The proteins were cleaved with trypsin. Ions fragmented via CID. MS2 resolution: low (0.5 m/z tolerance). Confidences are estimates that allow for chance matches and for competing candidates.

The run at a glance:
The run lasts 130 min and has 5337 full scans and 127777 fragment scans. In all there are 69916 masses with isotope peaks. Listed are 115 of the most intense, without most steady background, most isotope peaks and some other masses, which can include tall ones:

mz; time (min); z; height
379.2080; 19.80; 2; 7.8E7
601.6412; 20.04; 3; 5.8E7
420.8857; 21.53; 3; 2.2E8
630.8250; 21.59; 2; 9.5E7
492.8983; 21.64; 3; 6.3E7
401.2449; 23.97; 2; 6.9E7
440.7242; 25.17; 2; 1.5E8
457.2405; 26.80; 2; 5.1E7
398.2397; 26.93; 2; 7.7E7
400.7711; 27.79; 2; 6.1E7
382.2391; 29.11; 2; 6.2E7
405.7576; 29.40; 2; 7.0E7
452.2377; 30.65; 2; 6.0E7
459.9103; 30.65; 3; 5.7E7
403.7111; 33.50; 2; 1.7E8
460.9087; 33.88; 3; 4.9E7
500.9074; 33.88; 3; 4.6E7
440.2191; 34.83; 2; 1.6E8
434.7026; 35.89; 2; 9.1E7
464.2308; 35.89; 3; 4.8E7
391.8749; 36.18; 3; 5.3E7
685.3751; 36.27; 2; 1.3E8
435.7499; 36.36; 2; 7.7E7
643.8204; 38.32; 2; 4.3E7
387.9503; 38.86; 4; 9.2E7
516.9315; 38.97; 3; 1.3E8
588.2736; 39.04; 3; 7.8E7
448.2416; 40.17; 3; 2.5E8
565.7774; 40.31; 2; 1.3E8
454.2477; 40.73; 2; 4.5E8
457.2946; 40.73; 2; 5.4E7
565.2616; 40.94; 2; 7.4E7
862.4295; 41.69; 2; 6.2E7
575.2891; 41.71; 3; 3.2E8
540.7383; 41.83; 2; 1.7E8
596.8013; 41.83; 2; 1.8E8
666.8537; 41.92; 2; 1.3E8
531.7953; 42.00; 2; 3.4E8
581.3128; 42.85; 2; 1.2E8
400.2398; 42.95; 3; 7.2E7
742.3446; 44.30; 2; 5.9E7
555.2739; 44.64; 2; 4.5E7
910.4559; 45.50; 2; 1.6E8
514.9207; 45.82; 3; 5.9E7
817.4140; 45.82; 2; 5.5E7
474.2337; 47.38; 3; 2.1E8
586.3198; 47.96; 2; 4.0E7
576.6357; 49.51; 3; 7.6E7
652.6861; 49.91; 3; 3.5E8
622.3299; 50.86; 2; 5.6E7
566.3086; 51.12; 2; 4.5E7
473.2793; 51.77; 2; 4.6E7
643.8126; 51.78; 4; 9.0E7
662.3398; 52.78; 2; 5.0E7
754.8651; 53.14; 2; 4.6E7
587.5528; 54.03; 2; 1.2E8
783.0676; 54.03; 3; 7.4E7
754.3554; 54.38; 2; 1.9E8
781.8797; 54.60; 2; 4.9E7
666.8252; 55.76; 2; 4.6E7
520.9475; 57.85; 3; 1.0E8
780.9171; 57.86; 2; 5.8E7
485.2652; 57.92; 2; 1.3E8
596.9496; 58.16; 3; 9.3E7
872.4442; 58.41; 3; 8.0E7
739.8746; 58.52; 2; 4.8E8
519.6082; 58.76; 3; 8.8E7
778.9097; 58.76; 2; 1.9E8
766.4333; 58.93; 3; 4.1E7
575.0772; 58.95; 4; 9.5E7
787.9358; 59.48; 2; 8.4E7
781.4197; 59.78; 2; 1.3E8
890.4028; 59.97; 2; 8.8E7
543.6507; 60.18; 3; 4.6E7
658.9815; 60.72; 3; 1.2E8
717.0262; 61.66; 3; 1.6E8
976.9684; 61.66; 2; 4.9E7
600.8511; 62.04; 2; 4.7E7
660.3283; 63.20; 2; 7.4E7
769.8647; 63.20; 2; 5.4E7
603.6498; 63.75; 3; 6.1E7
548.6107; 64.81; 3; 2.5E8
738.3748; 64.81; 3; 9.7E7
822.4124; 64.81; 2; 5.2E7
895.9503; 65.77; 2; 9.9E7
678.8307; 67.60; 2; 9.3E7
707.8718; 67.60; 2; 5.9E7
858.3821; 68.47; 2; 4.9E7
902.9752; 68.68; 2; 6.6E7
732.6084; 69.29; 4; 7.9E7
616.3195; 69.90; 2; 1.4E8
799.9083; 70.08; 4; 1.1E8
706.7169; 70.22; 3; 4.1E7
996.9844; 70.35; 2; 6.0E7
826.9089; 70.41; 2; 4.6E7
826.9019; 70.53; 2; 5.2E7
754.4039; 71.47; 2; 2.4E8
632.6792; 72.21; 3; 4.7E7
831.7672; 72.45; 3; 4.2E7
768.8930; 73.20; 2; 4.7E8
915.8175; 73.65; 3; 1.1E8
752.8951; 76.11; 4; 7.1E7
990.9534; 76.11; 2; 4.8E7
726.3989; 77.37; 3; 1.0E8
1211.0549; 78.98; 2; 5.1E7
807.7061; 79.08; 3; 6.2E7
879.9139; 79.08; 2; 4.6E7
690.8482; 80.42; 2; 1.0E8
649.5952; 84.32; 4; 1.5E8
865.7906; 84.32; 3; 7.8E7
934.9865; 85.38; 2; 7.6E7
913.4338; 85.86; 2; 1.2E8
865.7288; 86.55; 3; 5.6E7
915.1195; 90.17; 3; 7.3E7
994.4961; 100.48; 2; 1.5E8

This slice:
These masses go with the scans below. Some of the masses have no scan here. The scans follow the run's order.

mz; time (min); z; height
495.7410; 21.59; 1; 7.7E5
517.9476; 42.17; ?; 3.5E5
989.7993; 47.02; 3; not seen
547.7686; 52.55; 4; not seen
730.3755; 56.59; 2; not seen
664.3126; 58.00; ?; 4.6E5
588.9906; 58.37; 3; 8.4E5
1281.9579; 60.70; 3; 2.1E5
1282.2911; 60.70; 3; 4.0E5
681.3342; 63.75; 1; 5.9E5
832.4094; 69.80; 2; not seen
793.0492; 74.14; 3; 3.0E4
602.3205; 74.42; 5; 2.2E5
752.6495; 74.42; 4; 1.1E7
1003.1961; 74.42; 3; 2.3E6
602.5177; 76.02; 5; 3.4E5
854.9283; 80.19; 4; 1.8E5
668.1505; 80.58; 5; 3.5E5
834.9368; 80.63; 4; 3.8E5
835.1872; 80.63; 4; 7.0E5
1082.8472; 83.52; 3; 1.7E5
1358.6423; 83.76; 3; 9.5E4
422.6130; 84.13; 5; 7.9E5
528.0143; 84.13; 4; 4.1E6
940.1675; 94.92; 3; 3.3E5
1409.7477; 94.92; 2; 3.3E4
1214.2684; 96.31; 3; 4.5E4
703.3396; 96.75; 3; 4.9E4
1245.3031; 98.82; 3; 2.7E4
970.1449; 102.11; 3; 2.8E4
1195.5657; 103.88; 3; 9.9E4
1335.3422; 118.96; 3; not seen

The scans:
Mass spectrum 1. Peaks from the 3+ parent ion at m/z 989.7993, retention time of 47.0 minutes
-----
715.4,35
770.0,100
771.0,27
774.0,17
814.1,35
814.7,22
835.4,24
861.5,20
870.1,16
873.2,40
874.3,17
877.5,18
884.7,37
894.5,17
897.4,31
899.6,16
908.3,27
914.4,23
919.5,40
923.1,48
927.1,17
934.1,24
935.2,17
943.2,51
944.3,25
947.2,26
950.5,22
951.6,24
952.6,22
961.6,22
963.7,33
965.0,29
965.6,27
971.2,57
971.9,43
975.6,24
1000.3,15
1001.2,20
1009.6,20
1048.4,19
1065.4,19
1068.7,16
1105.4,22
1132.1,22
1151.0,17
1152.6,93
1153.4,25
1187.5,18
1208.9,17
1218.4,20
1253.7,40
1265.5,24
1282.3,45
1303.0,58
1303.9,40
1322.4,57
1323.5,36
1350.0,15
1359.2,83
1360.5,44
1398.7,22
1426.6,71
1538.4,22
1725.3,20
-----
Plausible peptides:
  HIHQELDKELGESEGLSDDEETISTR - 99%
Peak labels: y7 835.4, y8 950.5, y9 1065.4, y10 1152.6, y11 1265.5, y12 1322.4, y14 1538.4, y14²⁺ 770.0, y17²⁺ 919.5, y20²⁺ 1105.4, y24²⁺ 1359.2, b7 873.2, b12²⁺ 715.4, b16²⁺ 908.3, b18²⁺ 1009.6, b23²⁺ 1303.0, b18-H2O²⁺ 1000.3, y19²⁺ or y9-NH3 1048.4, b7 iso1 874.3, y10 iso1 1153.4, y12 iso1 1323.5

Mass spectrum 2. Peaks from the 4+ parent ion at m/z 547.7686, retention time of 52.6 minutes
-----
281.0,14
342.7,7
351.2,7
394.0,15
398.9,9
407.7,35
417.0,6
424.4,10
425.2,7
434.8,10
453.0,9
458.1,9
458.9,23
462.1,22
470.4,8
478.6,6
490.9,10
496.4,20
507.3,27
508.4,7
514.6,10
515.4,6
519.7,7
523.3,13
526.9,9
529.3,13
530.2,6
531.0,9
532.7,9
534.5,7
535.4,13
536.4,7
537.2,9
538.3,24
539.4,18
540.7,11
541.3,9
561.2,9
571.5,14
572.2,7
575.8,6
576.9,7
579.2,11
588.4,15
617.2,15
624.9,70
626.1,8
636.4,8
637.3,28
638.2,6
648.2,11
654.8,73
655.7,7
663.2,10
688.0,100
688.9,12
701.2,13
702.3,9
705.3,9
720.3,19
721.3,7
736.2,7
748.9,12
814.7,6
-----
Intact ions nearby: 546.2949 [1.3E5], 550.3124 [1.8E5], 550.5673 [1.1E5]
Plausible peptides:
  REGPNFITMEGTVSDHIER - 90%
Peak labels: y9²⁺ 507.3, y11²⁺ 637.3, y12²⁺ 688.0, b6²⁺ 351.2, b7²⁺ 407.7, b10²⁺ 588.4, b5-NH3 or y4-NH3 537.2

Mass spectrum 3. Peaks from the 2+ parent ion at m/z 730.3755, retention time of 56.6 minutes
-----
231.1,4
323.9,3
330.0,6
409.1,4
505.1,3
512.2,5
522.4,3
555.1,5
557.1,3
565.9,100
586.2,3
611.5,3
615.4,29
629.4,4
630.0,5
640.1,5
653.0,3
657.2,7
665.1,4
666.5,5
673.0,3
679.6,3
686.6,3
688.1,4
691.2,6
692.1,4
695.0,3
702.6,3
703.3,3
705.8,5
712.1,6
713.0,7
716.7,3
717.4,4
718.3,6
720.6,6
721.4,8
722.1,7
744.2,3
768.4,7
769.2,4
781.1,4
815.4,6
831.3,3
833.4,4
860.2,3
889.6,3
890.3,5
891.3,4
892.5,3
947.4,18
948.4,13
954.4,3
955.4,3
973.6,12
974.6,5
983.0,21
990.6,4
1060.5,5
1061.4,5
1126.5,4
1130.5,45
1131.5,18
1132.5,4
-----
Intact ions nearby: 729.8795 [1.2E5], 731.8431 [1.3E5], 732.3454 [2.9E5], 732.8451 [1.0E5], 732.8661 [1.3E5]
Plausible peptides:
  VTVVLGAQ[+0.9840]WGDEGK - 35%
  VTVVLGAQWGDEGK via the M+1 peak - 5%
  anything else - 60%
Deamidation and a 13C precursor both add about 1 Da.
Peak labels for the leading candidate: y5 505.1, y6 691.2, b5 512.2, b9 955.4

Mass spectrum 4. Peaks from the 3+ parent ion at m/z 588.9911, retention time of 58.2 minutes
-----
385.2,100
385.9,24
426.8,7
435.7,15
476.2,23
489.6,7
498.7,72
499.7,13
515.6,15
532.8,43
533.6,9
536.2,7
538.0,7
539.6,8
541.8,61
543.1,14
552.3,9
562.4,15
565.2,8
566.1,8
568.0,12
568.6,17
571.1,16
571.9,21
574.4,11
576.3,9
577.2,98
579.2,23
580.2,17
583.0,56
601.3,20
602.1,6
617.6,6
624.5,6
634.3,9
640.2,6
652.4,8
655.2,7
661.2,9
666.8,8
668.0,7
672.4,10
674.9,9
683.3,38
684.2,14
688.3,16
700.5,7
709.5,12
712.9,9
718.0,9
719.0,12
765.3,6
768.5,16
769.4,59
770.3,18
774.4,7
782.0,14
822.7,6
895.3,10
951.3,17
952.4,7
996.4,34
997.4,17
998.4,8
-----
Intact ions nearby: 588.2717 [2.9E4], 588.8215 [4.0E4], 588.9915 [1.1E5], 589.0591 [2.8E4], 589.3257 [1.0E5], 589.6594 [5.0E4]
Plausible peptides:
  TTVHIMPDTPEVLLAK - 50%
  TTVHIMPDTPEVILAK - 50%
These differ only by I and L, which have the same mass.
Peak labels for the leading candidate: y6 672.4, y7 769.4, y7²⁺ 385.2, y8²⁺ 435.7, y10²⁺ 541.8, y14²⁺ 782.0, b5 552.3, b6 683.3, b8 895.3, b9 996.4, b9²⁺ 498.7, b12²⁺ 661.2, b13²⁺ 718.0, b14²⁺ 774.4, y8-H2O²⁺ 426.8, b12-H2O²⁺ 652.4, precursor-H2O³⁺ 583.0, b6 iso1 684.2, y7 iso1 770.3, b9 iso1 997.4

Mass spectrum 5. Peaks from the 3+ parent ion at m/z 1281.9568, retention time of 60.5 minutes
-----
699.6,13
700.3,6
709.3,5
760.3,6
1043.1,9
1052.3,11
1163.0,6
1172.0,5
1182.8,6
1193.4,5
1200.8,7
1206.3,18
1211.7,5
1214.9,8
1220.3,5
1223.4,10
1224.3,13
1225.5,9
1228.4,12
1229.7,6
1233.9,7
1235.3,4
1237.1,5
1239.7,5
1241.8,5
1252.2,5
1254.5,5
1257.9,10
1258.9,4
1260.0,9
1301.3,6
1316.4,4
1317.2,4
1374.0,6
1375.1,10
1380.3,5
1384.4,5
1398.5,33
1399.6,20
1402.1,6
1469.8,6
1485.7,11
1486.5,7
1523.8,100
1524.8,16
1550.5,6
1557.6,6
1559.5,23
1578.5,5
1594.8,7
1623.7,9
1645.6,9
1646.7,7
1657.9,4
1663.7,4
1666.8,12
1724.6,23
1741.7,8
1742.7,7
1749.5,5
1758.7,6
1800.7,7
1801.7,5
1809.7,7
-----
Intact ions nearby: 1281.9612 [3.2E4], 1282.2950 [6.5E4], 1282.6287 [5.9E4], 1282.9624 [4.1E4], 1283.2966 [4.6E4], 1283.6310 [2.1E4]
Plausible peptides:
  LLAVDSGAAPSDDKGSSAVTNELC[+57.0215]SPPGSSNVAGTSLSPK - 99%
Peak labels: y8 760.3, y15 1398.5, y16 1485.7, y17 1645.6, y18 1758.7, y21²⁺ 1052.3, y25²⁺ 1224.3, y28²⁺ 1374.0, y31²⁺ 1523.8, y32²⁺ 1559.5, y33²⁺ 1594.8, y34²⁺ 1623.7, y35²⁺ 1666.8, b19 1741.7, b25²⁺ 1223.4, b8-H2O 709.3, b15²⁺ or y15²⁺ 699.6, y36²⁺ or b19-NH3 1724.6, y15 iso1 1399.6, y16 iso1 1486.5, y17 iso1 1646.7, b19 iso1 1742.7

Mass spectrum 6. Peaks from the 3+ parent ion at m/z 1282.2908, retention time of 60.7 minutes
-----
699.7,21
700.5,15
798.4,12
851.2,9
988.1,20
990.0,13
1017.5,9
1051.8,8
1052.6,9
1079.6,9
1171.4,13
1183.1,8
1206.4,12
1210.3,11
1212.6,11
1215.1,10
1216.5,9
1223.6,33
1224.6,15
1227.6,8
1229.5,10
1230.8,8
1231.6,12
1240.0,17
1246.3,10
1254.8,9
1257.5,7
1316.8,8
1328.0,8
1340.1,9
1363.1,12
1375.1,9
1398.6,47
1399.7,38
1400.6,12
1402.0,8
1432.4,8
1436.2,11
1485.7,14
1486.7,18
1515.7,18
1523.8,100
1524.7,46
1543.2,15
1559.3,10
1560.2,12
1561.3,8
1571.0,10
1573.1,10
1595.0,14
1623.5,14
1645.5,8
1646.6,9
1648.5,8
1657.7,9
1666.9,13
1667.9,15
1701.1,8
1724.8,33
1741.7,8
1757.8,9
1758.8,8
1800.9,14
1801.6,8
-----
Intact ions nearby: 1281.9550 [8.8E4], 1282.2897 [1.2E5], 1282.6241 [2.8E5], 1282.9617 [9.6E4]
Plausible peptides:
  LLAVDSGAAPSDDKGSSAVTNELC[+57.0215]SPPGSSNVAGTSLSPK via the M+1 peak - 75%
  LLAVDSGAAPSDDKGSSAVTNELC[+57.0215]SPPGSSN[+0.9840]VAGTSLSPK - 10%
  anything else - 15%
Peak labels for the leading candidate: y15 1398.6, y16 1485.7, y17 1645.5, y21²⁺ 1051.8, y27²⁺ 1316.8, y31²⁺ 1523.8, y32²⁺ 1559.3, y33²⁺ 1595.0, y34²⁺ 1623.5, y35²⁺ 1666.9, y37³⁺ 1183.1, b9 798.4, b13 1212.6, b25²⁺ 1223.6, b30²⁺ 1436.2, b32²⁺ 1543.2, b36²⁺ 1701.1, b37²⁺ 1757.8, b12-H2O 1079.6, b28-H2O²⁺ 1340.1, b35-H2O²⁺ 1648.5, b35²⁺ or y35-H2O²⁺ 1657.7, y36²⁺ or b19-NH3 1724.8, y15 iso1 1399.7, y17 iso1 1646.6

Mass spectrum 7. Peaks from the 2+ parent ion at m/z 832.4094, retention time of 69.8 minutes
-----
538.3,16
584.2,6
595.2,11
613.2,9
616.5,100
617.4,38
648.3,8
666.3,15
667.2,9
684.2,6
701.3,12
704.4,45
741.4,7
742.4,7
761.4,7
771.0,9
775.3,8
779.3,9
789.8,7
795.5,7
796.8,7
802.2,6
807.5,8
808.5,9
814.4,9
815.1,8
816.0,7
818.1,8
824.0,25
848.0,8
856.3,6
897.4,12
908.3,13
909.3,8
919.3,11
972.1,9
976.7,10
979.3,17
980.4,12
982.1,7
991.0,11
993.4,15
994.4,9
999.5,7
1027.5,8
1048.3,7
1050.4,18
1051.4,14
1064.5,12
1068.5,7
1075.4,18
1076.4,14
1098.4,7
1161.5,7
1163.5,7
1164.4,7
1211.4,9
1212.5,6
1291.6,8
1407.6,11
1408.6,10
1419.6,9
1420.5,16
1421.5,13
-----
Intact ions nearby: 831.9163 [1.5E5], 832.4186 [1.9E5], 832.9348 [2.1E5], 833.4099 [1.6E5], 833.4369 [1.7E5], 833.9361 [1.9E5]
Plausible peptides:
  NQEQLAAELAEFTAK via the M+1 peak - 70%
  N[+0.9840]QEQLAAELAEFTAK - 10%
  anything else - 20%
Peak labels for the leading candidate: y6 666.3, y7 779.3, y8 908.3, y9 979.3, y11 1163.5, y12 1291.6, y13 1420.5, b5 613.2, b6 684.2, b10 1068.5, y7-H2O 761.4, a8 856.3, y5 or b5-H2O 595.2, y10 or b10-H2O 1050.4, y8 iso1 909.3, y11 iso1 1164.4, y13 iso1 1421.5

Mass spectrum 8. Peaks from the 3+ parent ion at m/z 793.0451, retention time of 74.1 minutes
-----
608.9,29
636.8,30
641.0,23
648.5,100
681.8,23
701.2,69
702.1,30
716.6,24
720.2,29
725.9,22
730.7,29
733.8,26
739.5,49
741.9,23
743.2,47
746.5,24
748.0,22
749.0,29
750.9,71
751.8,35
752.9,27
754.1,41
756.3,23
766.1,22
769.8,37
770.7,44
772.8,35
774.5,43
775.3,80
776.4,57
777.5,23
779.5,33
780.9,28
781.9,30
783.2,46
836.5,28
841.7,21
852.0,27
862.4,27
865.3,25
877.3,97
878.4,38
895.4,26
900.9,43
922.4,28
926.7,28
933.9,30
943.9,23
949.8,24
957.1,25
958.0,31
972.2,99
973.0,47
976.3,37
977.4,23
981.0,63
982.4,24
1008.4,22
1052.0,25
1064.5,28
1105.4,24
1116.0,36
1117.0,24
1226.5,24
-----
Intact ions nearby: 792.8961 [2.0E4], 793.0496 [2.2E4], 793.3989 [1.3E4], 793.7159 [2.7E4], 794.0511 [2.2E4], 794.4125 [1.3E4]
Plausible peptides:
  AYWQVHMDQLEVGNELTLCK - 99%
Peak labels: y8 877.3, y9 976.3, y10 1105.4, y15²⁺ 865.3, b10²⁺ 636.8, b11²⁺ 701.2, b12²⁺ 750.9, b13²⁺ 779.5, b14²⁺ 836.5, b15²⁺ 900.9, b18²⁺ 1064.5, b19²⁺ 1116.0, y8 iso1 878.4, y9 iso1 977.4

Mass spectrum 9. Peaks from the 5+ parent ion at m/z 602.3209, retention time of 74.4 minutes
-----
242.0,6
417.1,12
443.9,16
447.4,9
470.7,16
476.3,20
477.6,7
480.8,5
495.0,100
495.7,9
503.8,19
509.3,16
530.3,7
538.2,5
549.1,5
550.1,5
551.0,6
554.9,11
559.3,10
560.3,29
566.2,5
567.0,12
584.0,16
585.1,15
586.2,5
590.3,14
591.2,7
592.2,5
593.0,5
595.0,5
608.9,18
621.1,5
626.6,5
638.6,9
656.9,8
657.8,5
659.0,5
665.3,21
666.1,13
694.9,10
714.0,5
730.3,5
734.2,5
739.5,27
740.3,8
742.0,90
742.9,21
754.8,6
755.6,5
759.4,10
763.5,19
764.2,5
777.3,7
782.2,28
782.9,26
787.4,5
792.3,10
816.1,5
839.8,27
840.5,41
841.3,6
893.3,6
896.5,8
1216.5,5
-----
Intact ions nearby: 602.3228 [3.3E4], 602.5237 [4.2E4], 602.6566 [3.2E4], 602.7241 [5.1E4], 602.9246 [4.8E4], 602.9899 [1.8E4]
Plausible peptides:
  HIADLAGNPDLVLPVPAFNVINGGSHAGNK - 90%
Peak labels: y15²⁺ 742.0, y15³⁺ 495.0, y17²⁺ 839.8, y17³⁺ 560.3, y22³⁺ 739.5, b6 621.1, b8 792.3, b11²⁺ 559.3, b12 1216.5, b12²⁺ 608.9, b13²⁺ 665.3, b14²⁺ 714.0, b15²⁺ 763.5

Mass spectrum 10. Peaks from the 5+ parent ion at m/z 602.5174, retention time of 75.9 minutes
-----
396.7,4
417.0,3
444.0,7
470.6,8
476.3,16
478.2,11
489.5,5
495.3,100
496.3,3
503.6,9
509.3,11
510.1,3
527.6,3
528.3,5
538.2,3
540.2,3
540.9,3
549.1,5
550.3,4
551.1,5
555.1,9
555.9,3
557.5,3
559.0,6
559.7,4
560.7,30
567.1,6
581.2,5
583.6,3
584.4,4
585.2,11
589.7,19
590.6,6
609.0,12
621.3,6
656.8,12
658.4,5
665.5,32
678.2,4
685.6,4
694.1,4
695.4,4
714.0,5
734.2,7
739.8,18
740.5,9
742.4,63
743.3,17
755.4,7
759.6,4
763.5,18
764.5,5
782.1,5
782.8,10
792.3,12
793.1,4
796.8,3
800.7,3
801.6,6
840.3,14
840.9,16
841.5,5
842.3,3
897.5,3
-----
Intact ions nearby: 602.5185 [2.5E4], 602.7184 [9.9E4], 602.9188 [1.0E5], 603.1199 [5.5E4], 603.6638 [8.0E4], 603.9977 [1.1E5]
Compared with scan 9, the neutral mass is about 0.98 Da heavier. Shared peaks include that scan's b6, b12²⁺, b13²⁺, b15²⁺, y15²⁺, y15³⁺, y17³⁺ and y22³⁺.
Plausible peptides:
  HIADLAGNPDLVLPVPAFNVIN[+0.9840]GGSHAGNK - 65%
  HIADLAGNPDLVLPVPAFNVINGGSHAGN[+0.9840]K - 10%
  HIADLAGNPDLVLPVPAFN[+0.9840]VINGGSHAGNK - 5%
  anything else - 20%
The site of the modification is ambiguous.
Peak labels for the leading candidate: y15²⁺ 742.4, y15³⁺ 495.3, y17²⁺ 840.9, y17³⁺ 560.7, y22³⁺ 739.8, b6 621.3, b12²⁺ 609.0, b13²⁺ 665.5, b15²⁺ 763.5, y5-NH3 509.3, b8 or y16²⁺ 792.3, y5-NH3 iso1 510.1

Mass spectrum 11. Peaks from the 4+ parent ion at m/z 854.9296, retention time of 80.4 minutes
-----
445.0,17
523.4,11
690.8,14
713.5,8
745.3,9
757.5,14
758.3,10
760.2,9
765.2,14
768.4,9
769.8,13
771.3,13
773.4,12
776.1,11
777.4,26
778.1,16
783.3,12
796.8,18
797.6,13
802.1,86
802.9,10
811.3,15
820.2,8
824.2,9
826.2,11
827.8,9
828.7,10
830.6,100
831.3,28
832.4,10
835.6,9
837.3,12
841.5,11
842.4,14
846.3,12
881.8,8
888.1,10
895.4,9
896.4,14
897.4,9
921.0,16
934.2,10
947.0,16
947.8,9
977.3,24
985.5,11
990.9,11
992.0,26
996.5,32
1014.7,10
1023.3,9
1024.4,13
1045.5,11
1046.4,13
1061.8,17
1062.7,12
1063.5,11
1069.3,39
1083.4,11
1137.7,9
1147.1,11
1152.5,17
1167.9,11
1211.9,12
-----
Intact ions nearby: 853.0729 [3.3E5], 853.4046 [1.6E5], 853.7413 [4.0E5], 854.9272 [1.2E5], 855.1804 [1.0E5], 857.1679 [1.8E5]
Plausible peptides:
  VIHDNFGIVEGLMTTVHAITAT[+79.9663]QKTVDGPSGK - 35%
  VIHDNFGIVEGLMTTVHAIT[+79.9663]ATQKTVDGPSGK - 30%
  VIHDNFGIVEGLMTTVHAITATQKTVDGPS[+79.9663]GK - 15%
  VIHDNFGIVEGLMTTVHAITATQKT[+79.9663]VDGPSGK - 15%
The site of the modification is ambiguous.
Peak labels for the leading candidate: y8 760.2, y17²⁺ 895.4, y19²⁺ 996.5, y22²⁺ 1147.1, y23²⁺ 1211.9, b7 783.3, b8 896.4, b19²⁺ 1024.4, y30³⁺ or y21-H3PO4²⁺ 1069.3, precursor-H3PO4⁴⁺ 830.6, b8 iso1 897.4

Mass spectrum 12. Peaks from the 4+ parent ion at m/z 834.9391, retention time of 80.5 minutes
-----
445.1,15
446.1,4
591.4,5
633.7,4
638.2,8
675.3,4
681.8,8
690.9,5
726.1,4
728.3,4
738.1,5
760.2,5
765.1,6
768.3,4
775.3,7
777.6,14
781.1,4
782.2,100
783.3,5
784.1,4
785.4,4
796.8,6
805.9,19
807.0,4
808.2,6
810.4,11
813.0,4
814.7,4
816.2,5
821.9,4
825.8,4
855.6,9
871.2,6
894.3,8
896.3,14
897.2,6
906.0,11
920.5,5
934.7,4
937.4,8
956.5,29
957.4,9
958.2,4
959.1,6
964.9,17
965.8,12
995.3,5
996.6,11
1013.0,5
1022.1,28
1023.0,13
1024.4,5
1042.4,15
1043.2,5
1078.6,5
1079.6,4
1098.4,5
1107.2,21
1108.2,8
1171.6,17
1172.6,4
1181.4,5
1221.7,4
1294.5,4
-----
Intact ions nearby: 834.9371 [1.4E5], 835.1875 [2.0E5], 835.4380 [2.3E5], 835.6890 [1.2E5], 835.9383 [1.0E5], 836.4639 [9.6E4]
Plausible peptides:
  VIHDNFGIVEGLMTTVHAITATQKTVDGPSGK - 99%
Peak labels: y16²⁺ 805.9, y17²⁺ 855.6, y18²⁺ 906.0, y19²⁺ 956.5, y20²⁺ 1022.1, y20³⁺ 681.8, y21²⁺ 1078.6, y22²⁺ 1107.2, y29³⁺ 996.6, y30³⁺ 1042.4, b8 896.3, b27³⁺ 964.9, y5 or y9²⁺ 445.1, y23²⁺ or y12-NH3 1171.6, b8 iso1 897.2

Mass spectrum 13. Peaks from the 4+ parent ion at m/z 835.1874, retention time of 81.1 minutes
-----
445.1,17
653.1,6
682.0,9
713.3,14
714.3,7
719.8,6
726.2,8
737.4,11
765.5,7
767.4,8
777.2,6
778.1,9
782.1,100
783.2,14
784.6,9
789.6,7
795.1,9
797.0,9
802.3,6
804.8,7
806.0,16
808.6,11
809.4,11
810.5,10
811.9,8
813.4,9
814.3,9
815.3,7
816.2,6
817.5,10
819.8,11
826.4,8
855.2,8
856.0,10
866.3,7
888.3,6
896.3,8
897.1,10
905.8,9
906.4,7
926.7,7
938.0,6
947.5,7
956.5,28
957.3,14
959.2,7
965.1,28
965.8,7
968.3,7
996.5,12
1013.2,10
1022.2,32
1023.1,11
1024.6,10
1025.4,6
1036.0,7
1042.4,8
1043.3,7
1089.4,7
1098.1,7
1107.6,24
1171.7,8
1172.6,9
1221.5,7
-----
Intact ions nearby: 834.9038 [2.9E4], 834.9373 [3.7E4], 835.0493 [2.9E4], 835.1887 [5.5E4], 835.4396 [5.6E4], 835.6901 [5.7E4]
Plausible peptides:
  VIHDNFGIVEGLMTTVHAITATQKTVDGPSGK via the M+1 peak - 90%
Peak labels: y5 445.1, y9 888.3, y15²⁺ 737.4, y16²⁺ 806.0, y19²⁺ 956.5, y20²⁺ 1022.2, y20³⁺ 682.0, y30³⁺ 1042.4, b6 726.2, b8 896.3, b19²⁺ 1024.6, b27³⁺ 965.1, y18-H2O²⁺ 897.1, y20-H2O²⁺ 1013.2, b16-H2O²⁺ or y17²⁺ 855.2

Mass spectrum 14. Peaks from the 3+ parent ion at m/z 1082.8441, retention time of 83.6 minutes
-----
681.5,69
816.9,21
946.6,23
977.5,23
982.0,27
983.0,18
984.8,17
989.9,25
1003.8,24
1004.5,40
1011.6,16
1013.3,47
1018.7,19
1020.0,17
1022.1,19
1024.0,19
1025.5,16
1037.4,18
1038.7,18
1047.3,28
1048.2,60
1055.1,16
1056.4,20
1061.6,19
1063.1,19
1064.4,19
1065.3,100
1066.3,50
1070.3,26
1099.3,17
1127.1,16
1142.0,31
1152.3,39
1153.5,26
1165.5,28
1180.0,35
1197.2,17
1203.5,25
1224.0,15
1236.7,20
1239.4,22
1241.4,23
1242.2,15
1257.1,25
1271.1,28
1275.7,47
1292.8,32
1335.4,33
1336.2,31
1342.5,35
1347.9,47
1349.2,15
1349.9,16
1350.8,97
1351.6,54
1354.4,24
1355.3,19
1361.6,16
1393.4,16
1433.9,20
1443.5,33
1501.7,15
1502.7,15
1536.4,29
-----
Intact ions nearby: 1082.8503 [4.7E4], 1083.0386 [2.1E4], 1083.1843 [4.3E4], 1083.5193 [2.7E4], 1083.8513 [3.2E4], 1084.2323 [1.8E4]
Plausible peptides:
  RAVLAGIYNTTELVMMQDSSPDFEDTWR via the M+1 peak - 60%
  RAVLAGIYNTTELVMMQ[+0.9840]DSSPDFEDTWR - 20%
  RAVLAGIYN[+0.9840]TTELVMMQDSSPDFEDTWR - 10%
  anything else - 10%
Peak labels for the leading candidate: y8 1065.3, y9 1152.3, y10 1239.4, y11 1354.4, b7 681.5, b14 1501.7, b15²⁺ 816.9, b17²⁺ 946.6, b22²⁺ 1197.2, b24²⁺ 1335.4, b26²⁺ 1443.5, b27²⁺ or y27-H2O²⁺ 1536.4, y8 iso1 1066.3, y9 iso1 1153.5, y11 iso1 1355.3, b14 iso1 1502.7

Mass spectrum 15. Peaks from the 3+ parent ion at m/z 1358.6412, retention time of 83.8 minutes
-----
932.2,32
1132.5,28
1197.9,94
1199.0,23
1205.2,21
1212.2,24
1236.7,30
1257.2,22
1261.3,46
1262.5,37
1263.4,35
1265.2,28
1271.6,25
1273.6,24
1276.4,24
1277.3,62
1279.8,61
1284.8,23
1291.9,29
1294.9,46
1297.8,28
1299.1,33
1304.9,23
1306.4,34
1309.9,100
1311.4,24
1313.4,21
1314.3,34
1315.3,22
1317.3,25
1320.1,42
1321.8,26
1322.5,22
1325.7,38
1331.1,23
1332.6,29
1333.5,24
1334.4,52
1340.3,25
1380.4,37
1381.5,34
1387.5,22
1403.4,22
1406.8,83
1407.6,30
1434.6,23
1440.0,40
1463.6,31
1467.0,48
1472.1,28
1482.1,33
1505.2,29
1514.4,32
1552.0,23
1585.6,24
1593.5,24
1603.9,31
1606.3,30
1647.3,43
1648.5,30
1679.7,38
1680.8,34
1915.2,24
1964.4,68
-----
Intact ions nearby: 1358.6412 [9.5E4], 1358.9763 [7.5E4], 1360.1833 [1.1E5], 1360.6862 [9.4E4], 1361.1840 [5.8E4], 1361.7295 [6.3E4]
Plausible peptides: not identified

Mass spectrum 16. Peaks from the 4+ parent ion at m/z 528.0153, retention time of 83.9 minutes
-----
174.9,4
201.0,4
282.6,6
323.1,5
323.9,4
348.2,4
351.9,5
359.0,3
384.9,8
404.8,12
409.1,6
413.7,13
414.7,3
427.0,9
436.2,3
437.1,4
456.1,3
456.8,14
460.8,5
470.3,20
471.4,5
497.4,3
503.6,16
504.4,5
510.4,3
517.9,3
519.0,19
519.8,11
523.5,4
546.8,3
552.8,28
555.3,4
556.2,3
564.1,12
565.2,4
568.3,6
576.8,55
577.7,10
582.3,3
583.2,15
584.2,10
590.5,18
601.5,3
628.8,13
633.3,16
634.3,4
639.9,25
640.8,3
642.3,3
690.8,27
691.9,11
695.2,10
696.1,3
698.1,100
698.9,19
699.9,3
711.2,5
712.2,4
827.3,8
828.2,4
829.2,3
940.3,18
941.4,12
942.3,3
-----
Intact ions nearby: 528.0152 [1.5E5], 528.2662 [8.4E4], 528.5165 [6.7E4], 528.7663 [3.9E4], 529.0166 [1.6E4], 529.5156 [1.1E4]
Plausible peptides:
  QPDLFKDIVNMLMHHDR - 99%
Peak labels: y1 174.9, y3 427.0, y4 564.1, y5 695.2, y6²⁺ 404.8, y9²⁺ 576.8, y9³⁺ 384.9, y10²⁺ 633.3, y11²⁺ 690.8, y12³⁺ 503.6, y13³⁺ 552.8, y14³⁺ 590.5, y15³⁺ 628.8, y3-H2O 409.1, b3-H2O 323.1, b4-H2O 436.2, b4-NH3 437.1, b5-H2O 583.2, b7-NH3 827.3, y7²⁺ or b8-H2O²⁺ 470.3, y4 iso1 565.2, y5 iso1 696.1

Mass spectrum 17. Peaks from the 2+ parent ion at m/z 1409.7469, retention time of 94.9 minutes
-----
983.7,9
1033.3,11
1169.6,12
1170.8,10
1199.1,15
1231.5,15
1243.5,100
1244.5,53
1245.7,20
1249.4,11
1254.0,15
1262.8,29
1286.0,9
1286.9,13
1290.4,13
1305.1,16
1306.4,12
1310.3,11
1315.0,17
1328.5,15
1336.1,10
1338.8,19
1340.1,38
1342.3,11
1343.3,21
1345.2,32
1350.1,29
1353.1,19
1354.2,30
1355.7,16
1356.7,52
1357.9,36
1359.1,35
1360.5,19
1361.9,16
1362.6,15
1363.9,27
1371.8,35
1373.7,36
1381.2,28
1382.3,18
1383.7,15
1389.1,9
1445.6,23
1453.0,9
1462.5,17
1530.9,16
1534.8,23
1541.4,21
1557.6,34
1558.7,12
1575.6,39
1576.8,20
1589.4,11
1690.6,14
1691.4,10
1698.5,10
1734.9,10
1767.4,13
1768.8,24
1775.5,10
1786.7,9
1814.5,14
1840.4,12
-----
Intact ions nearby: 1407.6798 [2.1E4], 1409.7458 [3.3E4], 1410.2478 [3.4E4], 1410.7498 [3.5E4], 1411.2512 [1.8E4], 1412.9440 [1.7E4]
Plausible peptides:
  NPTLFIFAENDTVIPLEQVSTLTQK - 90%
Peak labels: y11 1243.5, y12 1356.7, b13 1462.5, b14 1575.6, b13-NH3 1445.6, y9 or b9 1033.3, b16-NH3 or y16-NH3 1768.8, y11 iso1 1244.5, b14 iso1 1576.8

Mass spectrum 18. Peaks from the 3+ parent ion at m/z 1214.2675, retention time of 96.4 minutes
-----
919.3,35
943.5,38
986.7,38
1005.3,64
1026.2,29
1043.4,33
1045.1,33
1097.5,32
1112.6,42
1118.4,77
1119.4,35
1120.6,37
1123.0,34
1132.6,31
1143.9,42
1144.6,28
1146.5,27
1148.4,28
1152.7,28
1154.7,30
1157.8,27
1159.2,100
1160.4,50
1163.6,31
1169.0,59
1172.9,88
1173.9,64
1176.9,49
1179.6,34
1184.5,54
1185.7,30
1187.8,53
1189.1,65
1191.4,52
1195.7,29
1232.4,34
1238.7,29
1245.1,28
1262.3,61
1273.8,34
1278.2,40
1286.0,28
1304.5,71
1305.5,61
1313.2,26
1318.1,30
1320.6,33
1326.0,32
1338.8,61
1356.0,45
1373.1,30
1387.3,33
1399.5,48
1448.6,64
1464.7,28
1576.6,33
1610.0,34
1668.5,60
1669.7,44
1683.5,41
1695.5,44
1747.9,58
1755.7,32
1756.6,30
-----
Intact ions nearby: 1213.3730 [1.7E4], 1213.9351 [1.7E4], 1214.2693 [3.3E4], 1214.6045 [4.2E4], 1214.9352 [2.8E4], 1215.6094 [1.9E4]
Plausible peptides:
  FVQIC[+57.0215]KEEDFMQLSPQ[+0.9840]ELISVISNDSLNVEK - 35%
  FVQIC[+57.0215]KEEDFMQLSPQELISVISNDSLNVEK via the M+1 peak - 15%
  FVQ[+0.9840]IC[+57.0215]KEEDFMQLSPQELISVISNDSLNVEK - 15%
  FVQIC[+57.0215]KEEDFMQ[+0.9840]LSPQELISVISNDSLNVEK - 15%
  anything else - 20%
Peak labels for the leading candidate: y9 1005.3, y10 1118.4, y12 1304.5, y17²⁺ 943.5, y19²⁺ 1043.4, y21²⁺ 1172.9, b13 1668.5, b14 1755.7, b18²⁺ 1112.6, b19²⁺ 1169.0, b21²⁺ 1262.3, b27²⁺ 1576.6, b29²⁺ 1683.5, y10 iso1 1119.4, y12 iso1 1305.5, b13 iso1 1669.7, b14 iso1 1756.6

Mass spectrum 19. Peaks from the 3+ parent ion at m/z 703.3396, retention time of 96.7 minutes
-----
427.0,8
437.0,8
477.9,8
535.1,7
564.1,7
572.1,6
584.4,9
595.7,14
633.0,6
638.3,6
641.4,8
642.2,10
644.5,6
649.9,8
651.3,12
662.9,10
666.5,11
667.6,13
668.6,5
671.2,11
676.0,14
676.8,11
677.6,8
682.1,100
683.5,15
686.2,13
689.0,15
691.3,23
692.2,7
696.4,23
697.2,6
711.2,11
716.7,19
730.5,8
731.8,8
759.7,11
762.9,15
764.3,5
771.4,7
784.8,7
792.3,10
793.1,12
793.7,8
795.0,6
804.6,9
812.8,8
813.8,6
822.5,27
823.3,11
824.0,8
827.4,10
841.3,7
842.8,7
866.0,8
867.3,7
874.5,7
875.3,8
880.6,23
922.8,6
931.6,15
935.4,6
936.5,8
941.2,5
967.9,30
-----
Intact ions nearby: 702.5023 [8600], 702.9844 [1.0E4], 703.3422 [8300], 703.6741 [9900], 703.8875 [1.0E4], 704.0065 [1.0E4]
Plausible peptides:
  [-17.0265]-QPDLFKDIVNMLM[+15.9949]HHDR - 70%
  [-17.0265]-QPDLFKDIVNM[+15.9949]LMHHDR - 25%
The site of the modification is ambiguous.
Peak labels for the leading candidate: y3 427.0, y5 711.2, y10²⁺ 641.4, y12²⁺ 762.9, b5 584.4, b7 827.4, b16²⁺ 967.9

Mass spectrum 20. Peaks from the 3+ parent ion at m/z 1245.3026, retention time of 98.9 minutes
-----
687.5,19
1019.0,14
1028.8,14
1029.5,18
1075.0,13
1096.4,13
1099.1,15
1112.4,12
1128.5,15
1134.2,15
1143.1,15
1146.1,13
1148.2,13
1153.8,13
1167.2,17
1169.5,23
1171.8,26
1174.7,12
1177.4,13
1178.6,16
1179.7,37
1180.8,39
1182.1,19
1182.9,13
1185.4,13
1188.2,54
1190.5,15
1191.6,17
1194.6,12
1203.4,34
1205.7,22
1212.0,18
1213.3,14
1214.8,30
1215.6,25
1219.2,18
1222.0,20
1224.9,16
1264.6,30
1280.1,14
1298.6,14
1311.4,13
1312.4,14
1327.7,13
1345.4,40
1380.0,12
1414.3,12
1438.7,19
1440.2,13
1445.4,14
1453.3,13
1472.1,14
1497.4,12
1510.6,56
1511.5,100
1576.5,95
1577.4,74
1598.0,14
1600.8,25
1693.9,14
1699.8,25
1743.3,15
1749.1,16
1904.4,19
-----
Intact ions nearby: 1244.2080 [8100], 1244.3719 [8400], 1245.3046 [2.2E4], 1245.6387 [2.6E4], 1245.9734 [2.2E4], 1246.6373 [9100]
Plausible peptides:
  TFSFVMPSLVDEIALDKDDLGLITSSQSAAYAISK via the M+1 peak - 75%
  TFSFVMPSLVDEIALDKDDLGLITSSQ[+0.9840]SAAYAISK - 15%
  anything else - 10%
Deamidation and a 13C precursor both add about 1 Da.
Peak labels for the leading candidate: y11 1112.4, y22²⁺ 1134.2, y29²⁺ 1510.6, y30²⁺ 1576.5, y32²⁺ 1699.8, y33²⁺ 1743.3, b24²⁺ 1311.4, b32²⁺ 1693.9, a13 1438.7, b27-H2O²⁺ or y28-H2O²⁺ 1453.3

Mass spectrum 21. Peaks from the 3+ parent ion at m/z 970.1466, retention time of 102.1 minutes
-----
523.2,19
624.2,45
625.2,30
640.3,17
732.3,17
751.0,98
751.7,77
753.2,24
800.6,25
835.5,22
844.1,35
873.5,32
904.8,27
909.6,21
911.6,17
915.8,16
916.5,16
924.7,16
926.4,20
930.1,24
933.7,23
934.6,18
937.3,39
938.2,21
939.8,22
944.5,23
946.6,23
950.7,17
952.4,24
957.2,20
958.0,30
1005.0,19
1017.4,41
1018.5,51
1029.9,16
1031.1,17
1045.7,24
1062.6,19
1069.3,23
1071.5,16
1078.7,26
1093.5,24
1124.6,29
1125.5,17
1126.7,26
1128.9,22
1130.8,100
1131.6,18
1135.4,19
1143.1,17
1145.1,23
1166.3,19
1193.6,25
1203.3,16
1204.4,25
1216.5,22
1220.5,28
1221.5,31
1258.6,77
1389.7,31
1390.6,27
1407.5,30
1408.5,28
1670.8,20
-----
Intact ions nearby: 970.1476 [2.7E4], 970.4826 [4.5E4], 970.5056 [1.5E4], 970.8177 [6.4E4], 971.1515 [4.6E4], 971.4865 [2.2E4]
Plausible peptides:
  LLAQTLTDGGVMDELINEELETFNSR - 60%
  ILAQTLTDGGVMDELINEELETFNSR - 30%
These differ only by I and L, which have the same mass.
Peak labels for the leading candidate: y4 523.2, y5 624.2, y6 753.2, y9 1124.6, y20²⁺ 1135.4, b6 640.3, b16 1670.8, b20²⁺ 1078.7, b21²⁺ 1143.1, b22²⁺ 1193.6, y10-H2O 1220.5, b10-H2O 952.4, y9 iso1 1125.5

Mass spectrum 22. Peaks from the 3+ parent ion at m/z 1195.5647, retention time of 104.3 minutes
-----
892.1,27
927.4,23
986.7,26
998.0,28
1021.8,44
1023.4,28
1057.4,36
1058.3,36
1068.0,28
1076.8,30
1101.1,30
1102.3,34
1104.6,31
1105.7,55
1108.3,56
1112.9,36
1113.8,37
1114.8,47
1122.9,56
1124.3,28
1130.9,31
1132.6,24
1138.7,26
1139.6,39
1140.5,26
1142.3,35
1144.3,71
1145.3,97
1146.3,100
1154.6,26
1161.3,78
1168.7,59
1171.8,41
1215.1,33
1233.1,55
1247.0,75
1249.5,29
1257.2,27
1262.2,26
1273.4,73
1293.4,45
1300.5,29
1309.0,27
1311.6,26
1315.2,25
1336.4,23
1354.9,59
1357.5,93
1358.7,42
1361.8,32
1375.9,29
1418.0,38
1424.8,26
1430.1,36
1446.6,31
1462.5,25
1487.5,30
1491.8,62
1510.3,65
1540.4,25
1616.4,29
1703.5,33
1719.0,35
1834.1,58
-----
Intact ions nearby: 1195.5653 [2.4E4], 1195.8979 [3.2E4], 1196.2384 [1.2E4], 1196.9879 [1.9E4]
Plausible peptides:
  AMEDAHLDAILILGEAFASEEPFDFGTQSTTEK via the M+1 peak - 65%
  anything else - 35%
Peak labels: y12 1357.5, y21²⁺ 1146.3, y32³⁺ 1171.8, b21²⁺ 1113.8, b28²⁺ 1510.3, b12 or b24²⁺ 1293.4

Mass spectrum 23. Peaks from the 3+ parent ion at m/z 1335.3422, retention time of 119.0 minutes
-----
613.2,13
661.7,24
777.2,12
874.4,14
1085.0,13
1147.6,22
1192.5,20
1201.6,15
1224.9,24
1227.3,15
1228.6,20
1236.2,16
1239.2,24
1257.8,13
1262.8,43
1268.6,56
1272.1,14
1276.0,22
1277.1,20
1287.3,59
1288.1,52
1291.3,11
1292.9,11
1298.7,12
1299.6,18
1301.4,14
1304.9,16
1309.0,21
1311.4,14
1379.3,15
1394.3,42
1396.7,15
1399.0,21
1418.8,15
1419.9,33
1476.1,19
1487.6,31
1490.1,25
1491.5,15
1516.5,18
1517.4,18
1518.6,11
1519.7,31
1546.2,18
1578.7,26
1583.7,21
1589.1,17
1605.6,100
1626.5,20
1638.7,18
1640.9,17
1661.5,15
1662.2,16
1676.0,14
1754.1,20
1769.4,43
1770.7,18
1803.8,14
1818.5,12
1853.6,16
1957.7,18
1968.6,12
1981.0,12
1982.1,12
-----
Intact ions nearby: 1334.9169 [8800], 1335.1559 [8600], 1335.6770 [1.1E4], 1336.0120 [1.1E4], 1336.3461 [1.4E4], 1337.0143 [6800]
Plausible peptides:
  GSGPPAGSALPIEGVILSLQDLIGYFEPPSEELQHEEK - 90%
Peak labels: y10²⁺ 613.2, y20²⁺ 1201.6, y22²⁺ 1301.4, y28²⁺ 1605.6, y29²⁺ 1662.2, y32²⁺ 1769.4, y34²⁺ 1853.6, y36³⁺ 1287.3, y26-H2O²⁺ 1491.5, b11-H2O 874.4, y35³⁺ or b26-H2O²⁺ 1268.6

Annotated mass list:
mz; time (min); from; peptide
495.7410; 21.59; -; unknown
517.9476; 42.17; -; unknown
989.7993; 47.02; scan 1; HIHQELDKELGESEGLSDDEETISTR
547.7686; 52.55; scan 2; REGPNFITMEGTVSDHIER
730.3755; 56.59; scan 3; VTVVLGAQ[+0.9840]WGDEGK (only a guess)
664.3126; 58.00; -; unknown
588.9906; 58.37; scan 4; TTVHIMPDTPEVLLAK (I or L uncertain)
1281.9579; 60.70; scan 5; LLAVDSGAAPSDDKGSSAVTNELC[+57.0215]SPPGSSNVAGTSLSPK
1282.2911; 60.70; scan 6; LLAVDSGAAPSDDKGSSAVTNELC[+57.0215]SPPGSSNVAGTSLSPK via the M+1 peak (modification uncertain)
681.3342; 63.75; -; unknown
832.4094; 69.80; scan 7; NQEQLAAELAEFTAK via the M+1 peak (uncertain)
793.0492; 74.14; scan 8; AYWQVHMDQLEVGNELTLCK
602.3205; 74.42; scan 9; HIADLAGNPDLVLPVPAFNVINGGSHAGNK
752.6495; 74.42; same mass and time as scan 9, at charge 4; HIADLAGNPDLVLPVPAFNVINGGSHAGNK
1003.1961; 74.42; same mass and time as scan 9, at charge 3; HIADLAGNPDLVLPVPAFNVINGGSHAGNK
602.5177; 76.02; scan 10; HIADLAGNPDLVLPVPAFNVIN[+0.9840]GGSHAGNK (site uncertain)
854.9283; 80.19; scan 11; VIHDNFGIVEGLMTTVHAITAT[+79.9663]QKTVDGPSGK (site uncertain)
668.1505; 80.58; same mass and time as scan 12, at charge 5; VIHDNFGIVEGLMTTVHAITATQKTVDGPSGK
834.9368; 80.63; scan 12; VIHDNFGIVEGLMTTVHAITATQKTVDGPSGK
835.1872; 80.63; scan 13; VIHDNFGIVEGLMTTVHAITATQKTVDGPSGK via the M+1 peak
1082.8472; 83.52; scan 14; RAVLAGIYNTTELVMMQDSSPDFEDTWR via the M+1 peak (modification uncertain)
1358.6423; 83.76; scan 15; unknown
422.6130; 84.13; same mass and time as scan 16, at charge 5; QPDLFKDIVNMLMHHDR
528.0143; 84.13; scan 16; QPDLFKDIVNMLMHHDR
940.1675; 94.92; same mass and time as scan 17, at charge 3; NPTLFIFAENDTVIPLEQVSTLTQK
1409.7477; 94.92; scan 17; NPTLFIFAENDTVIPLEQVSTLTQK
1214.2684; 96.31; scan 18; FVQIC[+57.0215]KEEDFMQLSPQ[+0.9840]ELISVISNDSLNVEK (only a guess)
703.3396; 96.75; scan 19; [-17.0265]-QPDLFKDIVNMLM[+15.9949]HHDR (site uncertain)
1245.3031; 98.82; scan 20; TFSFVMPSLVDEIALDKDDLGLITSSQSAAYAISK via the M+1 peak (uncertain)
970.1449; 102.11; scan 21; LLAQTLTDGGVMDELINEELETFNSR (I or L uncertain)
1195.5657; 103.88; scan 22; AMEDAHLDAILILGEAFASEEPFDFGTQSTTEK via the M+1 peak (uncertain)
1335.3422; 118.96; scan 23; GSGPPAGSALPIEGVILSLQDLIGYFEPPSEELQHEEK